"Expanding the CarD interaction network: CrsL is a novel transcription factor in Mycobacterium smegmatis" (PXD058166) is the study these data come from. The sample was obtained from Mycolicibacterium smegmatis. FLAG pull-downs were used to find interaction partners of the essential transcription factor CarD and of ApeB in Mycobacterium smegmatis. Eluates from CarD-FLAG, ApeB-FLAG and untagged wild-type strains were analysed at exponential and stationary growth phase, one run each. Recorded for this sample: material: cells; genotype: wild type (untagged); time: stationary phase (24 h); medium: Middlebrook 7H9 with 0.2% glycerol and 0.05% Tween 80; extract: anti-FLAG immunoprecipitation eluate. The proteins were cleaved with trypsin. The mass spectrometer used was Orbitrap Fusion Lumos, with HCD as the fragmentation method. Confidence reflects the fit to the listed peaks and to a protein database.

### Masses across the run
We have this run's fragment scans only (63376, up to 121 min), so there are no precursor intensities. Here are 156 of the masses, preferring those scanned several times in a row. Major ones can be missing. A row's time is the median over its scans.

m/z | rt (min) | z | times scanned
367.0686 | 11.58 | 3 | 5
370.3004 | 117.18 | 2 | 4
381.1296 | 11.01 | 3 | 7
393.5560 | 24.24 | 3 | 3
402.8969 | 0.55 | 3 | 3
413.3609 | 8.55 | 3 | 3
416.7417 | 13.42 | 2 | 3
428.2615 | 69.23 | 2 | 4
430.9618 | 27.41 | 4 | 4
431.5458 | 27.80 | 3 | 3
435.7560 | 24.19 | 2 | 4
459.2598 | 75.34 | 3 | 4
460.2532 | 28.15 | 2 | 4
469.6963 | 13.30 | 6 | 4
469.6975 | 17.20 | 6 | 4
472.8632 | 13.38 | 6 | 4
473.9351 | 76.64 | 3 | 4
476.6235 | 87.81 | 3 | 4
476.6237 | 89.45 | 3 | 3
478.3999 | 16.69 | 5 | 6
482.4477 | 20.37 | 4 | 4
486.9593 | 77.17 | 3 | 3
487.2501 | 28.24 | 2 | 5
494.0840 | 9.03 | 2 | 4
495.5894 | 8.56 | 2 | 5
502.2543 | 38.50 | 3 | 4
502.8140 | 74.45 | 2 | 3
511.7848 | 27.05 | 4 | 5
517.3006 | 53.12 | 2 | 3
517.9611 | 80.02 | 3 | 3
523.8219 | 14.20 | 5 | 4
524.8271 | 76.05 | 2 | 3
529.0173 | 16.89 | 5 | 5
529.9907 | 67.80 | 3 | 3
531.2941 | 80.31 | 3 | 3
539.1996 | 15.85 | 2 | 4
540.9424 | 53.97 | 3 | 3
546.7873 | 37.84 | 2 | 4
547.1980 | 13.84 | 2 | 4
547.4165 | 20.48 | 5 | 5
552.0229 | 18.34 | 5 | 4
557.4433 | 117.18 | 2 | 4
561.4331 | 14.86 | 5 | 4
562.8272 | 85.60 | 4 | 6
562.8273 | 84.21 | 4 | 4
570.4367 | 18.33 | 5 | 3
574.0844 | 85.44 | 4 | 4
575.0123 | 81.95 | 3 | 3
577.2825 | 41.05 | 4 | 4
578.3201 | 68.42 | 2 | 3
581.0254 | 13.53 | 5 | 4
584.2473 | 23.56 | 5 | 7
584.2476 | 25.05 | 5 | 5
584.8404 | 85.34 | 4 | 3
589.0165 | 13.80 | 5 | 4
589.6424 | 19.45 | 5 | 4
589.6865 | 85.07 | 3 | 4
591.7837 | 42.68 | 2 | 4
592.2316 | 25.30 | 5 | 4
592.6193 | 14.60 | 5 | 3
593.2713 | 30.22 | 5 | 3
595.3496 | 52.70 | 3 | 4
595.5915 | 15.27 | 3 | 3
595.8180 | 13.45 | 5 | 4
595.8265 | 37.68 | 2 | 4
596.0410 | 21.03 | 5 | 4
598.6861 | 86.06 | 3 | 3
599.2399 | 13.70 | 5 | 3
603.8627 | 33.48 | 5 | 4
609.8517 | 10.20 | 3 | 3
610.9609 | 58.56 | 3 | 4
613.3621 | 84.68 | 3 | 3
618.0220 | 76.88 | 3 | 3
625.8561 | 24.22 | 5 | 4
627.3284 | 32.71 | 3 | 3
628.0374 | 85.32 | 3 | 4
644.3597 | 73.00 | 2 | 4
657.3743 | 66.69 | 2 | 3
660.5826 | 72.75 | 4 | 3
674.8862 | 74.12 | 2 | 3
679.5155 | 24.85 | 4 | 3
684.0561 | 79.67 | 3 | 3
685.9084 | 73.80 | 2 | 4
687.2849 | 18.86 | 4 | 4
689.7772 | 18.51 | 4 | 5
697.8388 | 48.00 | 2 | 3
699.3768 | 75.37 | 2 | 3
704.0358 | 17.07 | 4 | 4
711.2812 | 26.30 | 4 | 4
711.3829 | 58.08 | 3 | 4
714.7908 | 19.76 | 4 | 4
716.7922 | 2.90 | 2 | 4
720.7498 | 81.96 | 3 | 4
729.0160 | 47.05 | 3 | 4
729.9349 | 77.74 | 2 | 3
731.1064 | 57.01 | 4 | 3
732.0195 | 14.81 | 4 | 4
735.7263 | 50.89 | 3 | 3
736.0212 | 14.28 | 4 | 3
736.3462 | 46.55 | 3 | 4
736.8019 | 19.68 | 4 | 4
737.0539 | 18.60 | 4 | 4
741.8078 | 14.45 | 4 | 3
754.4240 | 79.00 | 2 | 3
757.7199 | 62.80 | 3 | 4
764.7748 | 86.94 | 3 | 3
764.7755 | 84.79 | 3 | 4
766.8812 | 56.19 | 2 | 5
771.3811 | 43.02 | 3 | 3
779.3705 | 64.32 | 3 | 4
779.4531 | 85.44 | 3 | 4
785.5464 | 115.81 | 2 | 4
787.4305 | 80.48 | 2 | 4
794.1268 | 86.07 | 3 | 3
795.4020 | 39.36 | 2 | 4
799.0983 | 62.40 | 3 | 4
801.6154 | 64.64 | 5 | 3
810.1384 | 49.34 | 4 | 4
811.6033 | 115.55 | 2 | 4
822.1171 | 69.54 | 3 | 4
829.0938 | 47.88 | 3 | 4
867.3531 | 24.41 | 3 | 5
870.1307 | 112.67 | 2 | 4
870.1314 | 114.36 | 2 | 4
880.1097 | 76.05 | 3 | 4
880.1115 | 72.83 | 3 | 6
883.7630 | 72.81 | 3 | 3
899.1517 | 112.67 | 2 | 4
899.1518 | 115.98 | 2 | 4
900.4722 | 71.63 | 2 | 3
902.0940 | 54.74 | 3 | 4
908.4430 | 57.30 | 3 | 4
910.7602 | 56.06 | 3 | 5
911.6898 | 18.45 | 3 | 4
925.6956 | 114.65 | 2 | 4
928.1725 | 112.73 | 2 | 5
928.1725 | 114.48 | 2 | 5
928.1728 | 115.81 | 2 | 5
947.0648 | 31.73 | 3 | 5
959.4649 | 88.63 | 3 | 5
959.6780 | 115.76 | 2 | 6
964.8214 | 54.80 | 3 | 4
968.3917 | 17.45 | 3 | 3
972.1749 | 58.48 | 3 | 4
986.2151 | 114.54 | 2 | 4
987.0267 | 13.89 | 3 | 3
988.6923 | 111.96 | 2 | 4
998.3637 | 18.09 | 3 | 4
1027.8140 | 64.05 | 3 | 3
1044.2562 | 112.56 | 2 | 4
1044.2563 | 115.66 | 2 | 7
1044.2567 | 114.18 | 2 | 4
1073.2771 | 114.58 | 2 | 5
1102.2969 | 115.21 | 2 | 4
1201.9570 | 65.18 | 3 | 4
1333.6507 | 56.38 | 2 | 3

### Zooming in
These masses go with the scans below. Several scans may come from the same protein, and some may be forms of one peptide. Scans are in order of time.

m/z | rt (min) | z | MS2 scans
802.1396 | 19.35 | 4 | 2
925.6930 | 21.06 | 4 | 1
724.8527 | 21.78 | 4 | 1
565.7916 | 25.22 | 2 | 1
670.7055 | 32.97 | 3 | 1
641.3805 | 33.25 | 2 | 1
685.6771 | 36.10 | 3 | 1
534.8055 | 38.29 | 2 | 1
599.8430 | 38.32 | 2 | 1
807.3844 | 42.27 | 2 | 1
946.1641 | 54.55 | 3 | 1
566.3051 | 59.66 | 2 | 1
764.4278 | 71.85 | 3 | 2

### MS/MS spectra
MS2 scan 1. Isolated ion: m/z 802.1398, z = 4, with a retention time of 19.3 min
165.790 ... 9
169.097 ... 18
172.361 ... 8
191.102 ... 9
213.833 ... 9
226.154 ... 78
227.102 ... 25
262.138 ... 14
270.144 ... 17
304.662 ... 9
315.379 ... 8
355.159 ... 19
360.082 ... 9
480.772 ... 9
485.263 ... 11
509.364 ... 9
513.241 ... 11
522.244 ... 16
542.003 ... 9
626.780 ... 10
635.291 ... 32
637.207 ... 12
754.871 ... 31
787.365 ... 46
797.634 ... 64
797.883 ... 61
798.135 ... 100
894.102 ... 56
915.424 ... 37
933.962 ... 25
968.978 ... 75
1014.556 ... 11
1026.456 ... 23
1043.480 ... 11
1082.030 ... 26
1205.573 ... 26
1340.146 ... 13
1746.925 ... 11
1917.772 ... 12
Putative peptide: GDEPKPATPIASERVDTTAPEQQSTDRHTA
Assignment confidence: 0.60
Source protein: Sec-independent protein translocase protein TatA (tatA, A0QZ40), if the peptide is right
Peaks accounted for: 169.10 (internal PA) | 191.10 (y2) | 226.15 (internal PK) | 227.10 (internal EP) | 270.14 (internal PAT) | 355.16 (internal PEQ) | 513.24 (y9-H2O^2) | 522.24 (y9^2) | 626.78 (y11-NH3^2) | 635.29 (y11^2) | 787.37 (y7) | 797.63 (prec-H2O^4) | 797.88 (prec-NH3^4) | 798.14 (prec-NH3^4 isotope) | 915.42 (y8) | 968.98 (b19^2) | 1026.46 (y9-NH3) | 1043.48 (y9) | 1082.03 (b21^2) | 1205.57 (y22^2) | 1340.15 (y25^2)

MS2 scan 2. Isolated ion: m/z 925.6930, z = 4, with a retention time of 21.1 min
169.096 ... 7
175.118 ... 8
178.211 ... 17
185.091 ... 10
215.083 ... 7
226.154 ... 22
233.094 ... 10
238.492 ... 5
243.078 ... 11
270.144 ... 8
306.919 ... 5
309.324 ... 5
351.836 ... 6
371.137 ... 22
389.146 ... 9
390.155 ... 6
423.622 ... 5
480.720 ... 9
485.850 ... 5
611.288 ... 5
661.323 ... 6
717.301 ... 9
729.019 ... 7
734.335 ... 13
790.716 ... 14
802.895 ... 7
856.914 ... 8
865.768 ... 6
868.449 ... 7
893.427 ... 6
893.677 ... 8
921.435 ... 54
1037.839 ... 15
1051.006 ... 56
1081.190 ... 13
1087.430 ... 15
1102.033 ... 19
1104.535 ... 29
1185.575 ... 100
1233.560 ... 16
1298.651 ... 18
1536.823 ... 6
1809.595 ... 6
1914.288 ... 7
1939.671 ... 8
Putative peptide: EMQAESKGDEPKPATPIASERVDTTAPEQQSTDR
Assignment confidence: 0.90
Source protein: Sec-independent protein translocase protein TatA (tatA, A0QZ40)
Peaks accounted for: 169.10 (internal PA) | 175.12 (y1) | 226.15 (internal PK) | 233.09 (a2) | 243.08 (b2-H2O) | 270.14 (internal PAT) | 371.14 (b3-H2O) | 389.15 (b3) | 480.72 (y8^2) | 734.34 (y6) | 790.72 (y22^3) | 865.77 (y24^3) | 893.43 (y33^4) | 893.68 (y33^4 isotope) | 921.44 (prec-NH3^4) | 1037.84 (y29^3) | 1051.01 (y19^2) | 1087.43 (b10-H2O) | 1104.54 (y31^3) | 1185.58 (y22^2) | 1233.56 (y11)

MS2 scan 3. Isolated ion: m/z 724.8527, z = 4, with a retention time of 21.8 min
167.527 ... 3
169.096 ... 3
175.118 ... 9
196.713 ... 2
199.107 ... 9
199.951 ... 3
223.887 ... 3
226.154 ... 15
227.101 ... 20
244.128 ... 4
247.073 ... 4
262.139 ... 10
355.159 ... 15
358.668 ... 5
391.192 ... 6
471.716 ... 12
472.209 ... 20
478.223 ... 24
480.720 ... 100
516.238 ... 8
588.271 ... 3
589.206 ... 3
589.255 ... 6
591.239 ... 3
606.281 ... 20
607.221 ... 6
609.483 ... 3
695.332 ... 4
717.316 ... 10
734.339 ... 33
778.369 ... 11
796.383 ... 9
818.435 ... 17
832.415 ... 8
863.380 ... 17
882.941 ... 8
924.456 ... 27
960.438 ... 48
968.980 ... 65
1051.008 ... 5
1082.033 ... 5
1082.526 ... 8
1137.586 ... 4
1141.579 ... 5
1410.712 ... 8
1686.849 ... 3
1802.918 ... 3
Compared with scan 2, this peptide measures about 803.36 Da lighter. The peaks in common include that scan's y1, y6, y8^2 and y19^2.
Putative peptide: GDEPKPATPIASERVDTTAPEQQSTDR
Assignment confidence: 0.90
Source protein: Sec-independent protein translocase protein TatA (tatA, A0QZ40)
Peaks accounted for: 169.10 (internal PA) | 175.12 (y1) | 199.11 (internal TP) | 226.15 (internal PK) | 227.10 (internal EP) | 355.16 (internal PEQ) | 358.67 (y6-H2O^2) | 391.19 (y3) | 471.72 (y8-H2O^2) | 472.21 (y8-NH3^2) | 478.22 (y4) | 480.72 (y8^2) | 516.24 (y9^2) | 588.27 (y5-H2O) | 589.26 (y5-NH3) | 606.28 (y5) | 695.33 (b7) | 717.32 (y6-NH3) | 734.34 (y6) | 778.37 (b8-H2O) | 796.38 (b8) | 832.42 (b16^2) | 863.38 (y7) | 882.94 (b17^2) | 924.46 (b18-H2O^2) | 960.44 (y8) | 968.98 (b19^2) | 1051.01 (y19^2) | 1082.03 (b21^2) | 1082.53 (b21^2 isotope)

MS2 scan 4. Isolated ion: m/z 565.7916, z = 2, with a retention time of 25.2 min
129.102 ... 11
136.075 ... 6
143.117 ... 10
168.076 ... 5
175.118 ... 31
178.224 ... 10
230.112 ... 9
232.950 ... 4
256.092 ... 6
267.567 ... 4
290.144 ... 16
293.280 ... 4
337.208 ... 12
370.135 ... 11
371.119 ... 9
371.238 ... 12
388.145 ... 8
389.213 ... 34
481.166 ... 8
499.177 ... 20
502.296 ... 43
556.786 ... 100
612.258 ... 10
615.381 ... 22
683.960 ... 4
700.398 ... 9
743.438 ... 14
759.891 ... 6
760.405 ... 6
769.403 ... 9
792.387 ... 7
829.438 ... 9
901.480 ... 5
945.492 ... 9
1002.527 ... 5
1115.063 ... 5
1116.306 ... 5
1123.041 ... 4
Putative peptide: QGSDQLLVDR
Assignment confidence: 0.99
Source protein: ESX-1 secretion system ATPase EccB1 (eccB1, A0QNJ0)
Peaks accounted for: 168.08 (b2-H2O) | 175.12 (y1) | 256.09 (b3-NH3) | 290.14 (y2) | 370.14 (b4-H2O) | 371.12 (b4-NH3) | 388.15 (b4) | 389.21 (y3) | 499.18 (b5-NH3) | 502.30 (y4) | 556.79 (prec-H2O^2) | 612.26 (b6-NH3) | 615.38 (y5) | 743.44 (y6) | 945.49 (y8)

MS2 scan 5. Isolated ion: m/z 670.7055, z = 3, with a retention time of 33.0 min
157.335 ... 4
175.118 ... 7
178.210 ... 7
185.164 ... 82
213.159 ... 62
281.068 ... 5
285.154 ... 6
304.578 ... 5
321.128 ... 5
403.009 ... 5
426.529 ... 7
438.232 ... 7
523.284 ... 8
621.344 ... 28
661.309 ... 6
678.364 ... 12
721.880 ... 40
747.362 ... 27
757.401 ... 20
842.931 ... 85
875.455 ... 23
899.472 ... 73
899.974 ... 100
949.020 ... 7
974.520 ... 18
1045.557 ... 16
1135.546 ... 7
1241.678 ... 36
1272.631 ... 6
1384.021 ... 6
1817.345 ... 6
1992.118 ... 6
Putative peptide: LVLGNASNPVAVKSEELNR
Assignment confidence: 0.99
Source protein: ESX-1 secretion system ATPase EccB1 (eccB1, A0QNJ0)
Peaks accounted for: 175.12 (y1) | 185.16 (a2) | 213.16 (b2) | 285.15 (internal LGN) | 438.23 (y7^2) | 523.28 (y9^2) | 621.34 (y11^2) | 678.36 (y12^2) | 721.88 (y13^2) | 747.36 (y6) | 757.40 (y14^2) | 842.93 (y16^2) | 875.46 (y7) | 899.47 (y17^2) | 899.97 (y17^2 isotope) | 974.52 (y8) | 1045.56 (y9) | 1241.68 (y11)

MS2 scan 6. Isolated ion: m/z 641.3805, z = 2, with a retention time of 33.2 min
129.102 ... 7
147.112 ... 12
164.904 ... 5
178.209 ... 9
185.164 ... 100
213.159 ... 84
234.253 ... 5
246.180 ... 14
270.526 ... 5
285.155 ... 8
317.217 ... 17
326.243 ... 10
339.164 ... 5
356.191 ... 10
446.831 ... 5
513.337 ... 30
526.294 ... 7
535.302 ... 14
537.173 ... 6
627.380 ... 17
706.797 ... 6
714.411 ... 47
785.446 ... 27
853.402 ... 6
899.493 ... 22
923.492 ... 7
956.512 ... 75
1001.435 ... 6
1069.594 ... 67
Compared with scan 5, this peptide measures about 728.35 Da lighter. Shared peaks include scan 5's b2. Moved by the same mass, divided by the ion's charge: scan 5's y7 to 147.11 (y1 here), y9 to 317.22 (y3 here), y11 to 513.34 (y5 here), y17^2 to 535.30 (y11^2 here).
Putative peptide: LVLGNASNPVAVK
Assignment confidence: 0.99
Source protein: ESX-1 secretion system ATPase EccB1 (eccB1, A0QNJ0)
Peaks accounted for: 129.10 (y1-H2O) | 147.11 (y1) | 185.16 (a2) | 213.16 (b2) | 246.18 (y2) | 285.16 (internal LGN) | 317.22 (y3) | 326.24 (b3) | 356.19 (internal LGNA) | 513.34 (y5) | 526.29 (y11-H2O^2) | 535.30 (y11^2) | 627.38 (y6) | 714.41 (y7) | 785.45 (y8) | 899.49 (y9) | 956.51 (y10) | 1069.59 (y11)

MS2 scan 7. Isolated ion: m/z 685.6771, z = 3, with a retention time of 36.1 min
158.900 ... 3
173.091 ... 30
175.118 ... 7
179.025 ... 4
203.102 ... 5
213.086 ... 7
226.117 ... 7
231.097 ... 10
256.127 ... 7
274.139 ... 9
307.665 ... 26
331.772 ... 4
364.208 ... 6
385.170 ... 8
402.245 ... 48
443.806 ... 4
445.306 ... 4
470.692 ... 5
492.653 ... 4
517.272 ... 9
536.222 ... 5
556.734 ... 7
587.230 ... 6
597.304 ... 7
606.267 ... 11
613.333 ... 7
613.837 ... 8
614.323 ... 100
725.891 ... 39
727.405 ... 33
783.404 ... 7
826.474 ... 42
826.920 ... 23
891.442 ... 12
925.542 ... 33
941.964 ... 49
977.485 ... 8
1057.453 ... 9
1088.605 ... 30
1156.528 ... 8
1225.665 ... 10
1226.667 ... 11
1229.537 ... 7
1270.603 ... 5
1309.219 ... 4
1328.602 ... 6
Putative peptide: TATESDPQHYVVLPDGVAR
Assignment confidence: 0.99
Source protein: ESX-1 secretion system ATPase EccB1 (eccB1, A0QNJ0)
Peaks accounted for: 173.09 (b2) | 175.12 (y1) | 203.10 (internal TE-CO) | 213.09 (internal DP) | 226.12 (internal PQ) | 231.10 (internal TE) | 256.13 (b3-H2O) | 274.14 (b3) | 307.67 (y6^2) | 364.21 (y7^2) | 385.17 (b4-H2O) | 402.25 (y4) | 517.27 (y5) | 556.73 (b10-H2O^2) | 587.23 (b6-H2O) | 606.27 (b11-H2O^2) | 613.33 (y11^2) | 613.84 (y11^2 isotope) | 614.32 (y6) | 725.89 (y13^2) | 727.41 (y7) | 783.40 (y14^2) | 826.47 (y8) | 826.92 (y15^2) | 891.44 (y16^2) | 925.54 (y9) | 941.96 (y17^2) | 977.49 (y18^2) | 1088.61 (y10) | 1225.67 (y11) | 1226.67 (y11 isotope) | 1229.54 (b11) | 1328.60 (b12)

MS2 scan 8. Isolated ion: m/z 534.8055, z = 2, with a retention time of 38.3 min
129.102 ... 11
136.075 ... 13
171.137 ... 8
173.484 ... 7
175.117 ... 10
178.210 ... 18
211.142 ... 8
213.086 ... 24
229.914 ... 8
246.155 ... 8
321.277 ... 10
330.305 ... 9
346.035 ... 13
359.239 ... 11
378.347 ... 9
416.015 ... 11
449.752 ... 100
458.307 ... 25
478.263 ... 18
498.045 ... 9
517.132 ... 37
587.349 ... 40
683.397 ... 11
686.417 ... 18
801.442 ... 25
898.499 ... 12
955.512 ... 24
Putative peptide: IGPDVEVLAR
Assignment confidence: 0.99
Source protein: Pyridoxal 5'-phosphate synthase subunit PdxT (pdxT, A0QWH0)
Peaks accounted for: 175.12 (y1) | 213.09 (internal PD) | 246.16 (y2) | 359.24 (y3) | 449.75 (y8^2) | 458.31 (y4) | 478.26 (y9^2) | 587.35 (y5) | 686.42 (y6) | 801.44 (y7) | 898.50 (y8) | 955.51 (y9)

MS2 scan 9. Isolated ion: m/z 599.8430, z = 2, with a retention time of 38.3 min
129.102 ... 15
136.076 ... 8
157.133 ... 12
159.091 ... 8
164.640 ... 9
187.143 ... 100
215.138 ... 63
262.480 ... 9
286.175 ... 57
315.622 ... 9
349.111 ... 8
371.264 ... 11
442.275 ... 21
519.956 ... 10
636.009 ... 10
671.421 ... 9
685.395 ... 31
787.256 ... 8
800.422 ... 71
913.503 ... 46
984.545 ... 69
Putative peptide: TLAIDSGVGPIR
Assignment confidence: 0.90
Source protein: ESX-1 secretion system ATPase EccB1 (eccB1, A0QNJ0)
Peaks accounted for: 187.14 (a2) | 215.14 (b2) | 286.18 (b3) | 442.28 (y4) | 685.40 (y7) | 800.42 (y8) | 913.50 (y9) | 984.55 (y10)

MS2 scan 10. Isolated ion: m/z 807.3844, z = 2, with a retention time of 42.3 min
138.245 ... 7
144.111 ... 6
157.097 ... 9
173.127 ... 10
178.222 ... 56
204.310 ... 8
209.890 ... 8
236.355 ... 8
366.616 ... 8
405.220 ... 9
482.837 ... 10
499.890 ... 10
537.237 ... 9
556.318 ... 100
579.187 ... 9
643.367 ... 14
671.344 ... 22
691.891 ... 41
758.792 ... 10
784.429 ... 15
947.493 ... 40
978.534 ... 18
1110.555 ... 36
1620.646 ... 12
Putative peptide: VGESMYYIDPQGVR
Assignment confidence: 0.90
Source protein: ESX-1 secretion system ATPase EccB1 (eccB1, A0QNJ0)
Peaks accounted for: 157.10 (b2) | 556.32 (y5) | 671.34 (y6) | 784.43 (y7) | 947.49 (y8) | 1110.56 (y9)

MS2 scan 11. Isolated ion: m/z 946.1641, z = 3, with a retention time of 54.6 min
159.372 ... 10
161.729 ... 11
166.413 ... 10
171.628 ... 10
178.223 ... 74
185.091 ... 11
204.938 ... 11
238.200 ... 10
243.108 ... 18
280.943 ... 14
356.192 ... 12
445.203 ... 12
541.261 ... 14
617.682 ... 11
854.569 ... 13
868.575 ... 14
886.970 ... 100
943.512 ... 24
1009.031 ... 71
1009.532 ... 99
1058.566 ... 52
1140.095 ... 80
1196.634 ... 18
Putative peptide: TTNQLYVMLPGSNQLRPVYNLTSAR
Assignment confidence: 0.90
Source protein: ESX-1 secretion system ATPase EccB1 (eccB1, A0QNJ0)
Peaks accounted for: 185.09 (b2-H2O) | 243.11 (internal NQ) | 356.19 (internal NQL) | 445.20 (b4) | 541.26 (b5-NH3) | 886.97 (y16^2) | 943.51 (y17^2) | 1009.03 (y18^2) | 1009.53 (y18^2 isotope) | 1058.57 (y19^2) | 1140.10 (y20^2) | 1196.63 (y21^2)

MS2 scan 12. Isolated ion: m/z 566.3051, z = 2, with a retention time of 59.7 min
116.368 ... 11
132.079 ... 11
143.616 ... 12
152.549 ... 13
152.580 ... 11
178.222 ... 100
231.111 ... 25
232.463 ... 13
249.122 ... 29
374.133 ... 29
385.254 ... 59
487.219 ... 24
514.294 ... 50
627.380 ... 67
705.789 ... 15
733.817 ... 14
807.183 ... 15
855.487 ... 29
Putative peptide: EFDLLEPLR
Assignment confidence: 0.99
Source protein: Pyridoxal 5'-phosphate synthase subunit PdxT (pdxT, A0QWH0)
Peaks accounted for: 249.12 (a2) | 374.13 (b3-H2O) | 385.25 (y3) | 487.22 (b4-H2O) | 514.29 (y4) | 627.38 (y5) | 855.49 (y7)

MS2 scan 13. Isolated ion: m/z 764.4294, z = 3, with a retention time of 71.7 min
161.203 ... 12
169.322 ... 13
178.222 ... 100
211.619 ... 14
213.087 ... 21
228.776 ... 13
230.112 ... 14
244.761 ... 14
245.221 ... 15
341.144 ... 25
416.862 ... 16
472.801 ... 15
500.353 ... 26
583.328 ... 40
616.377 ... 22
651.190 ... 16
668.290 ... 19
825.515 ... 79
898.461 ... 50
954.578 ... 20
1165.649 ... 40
Putative peptide: IPEQVYVSPLPDQPLDVLLR
Assignment confidence: 0.60
Source protein: ESX-1 secretion system ATPase EccB1 (eccB1, A0QNJ0), if the peptide is right
Peaks accounted for: 213.09 (internal PD) | 341.14 (internal PDQ) | 500.35 (y4) | 583.33 (y10^2) | 825.52 (y7) | 898.46 (b8-H2O) | 1165.65 (y10)

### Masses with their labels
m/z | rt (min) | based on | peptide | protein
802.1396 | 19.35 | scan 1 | GDEPKPATPIASERVDTTAPEQQSTDRHTA (uncertain) | tatA, if the peptide is right
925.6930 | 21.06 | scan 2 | EMQAESKGDEPKPATPIASERVDTTAPEQQSTDR | tatA
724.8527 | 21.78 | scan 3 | GDEPKPATPIASERVDTTAPEQQSTDR | tatA
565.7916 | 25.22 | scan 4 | QGSDQLLVDR | eccB1
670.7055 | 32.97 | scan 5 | LVLGNASNPVAVKSEELNR | eccB1
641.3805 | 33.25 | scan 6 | LVLGNASNPVAVK | eccB1
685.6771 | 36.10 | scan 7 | TATESDPQHYVVLPDGVAR | eccB1
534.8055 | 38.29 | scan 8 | IGPDVEVLAR | pdxT
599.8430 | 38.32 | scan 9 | TLAIDSGVGPIR | eccB1
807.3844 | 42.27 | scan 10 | VGESMYYIDPQGVR | eccB1
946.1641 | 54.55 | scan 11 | TTNQLYVMLPGSNQLRPVYNLTSAR | eccB1
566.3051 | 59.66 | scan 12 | EFDLLEPLR | pdxT
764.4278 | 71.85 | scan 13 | IPEQVYVSPLPDQPLDVLLR (uncertain) | eccB1, if the peptide is right

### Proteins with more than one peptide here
- Scans 2 and 3: 2 peptides of Sec-independent protein translocase protein TatA (tatA, A0QZ40). These scans cover residues 45-78 of its 81 residues. Scan 1 may belong here too.
- Scans 4, 5, 6, 7, 9, 10 and 11: 7 peptides of ESX-1 secretion system ATPase EccB1 (eccB1, A0QNJ0). These scans cover residues 71-124, 173-184, 272-290 and 406-419 of its 479 residues. Scan 13 may belong here too.
- Scans 8 and 12: 2 peptides of Pyridoxal 5'-phosphate synthase subunit PdxT (pdxT, A0QWH0). These scans cover residues 59-67 and 148-157 of its 193 residues.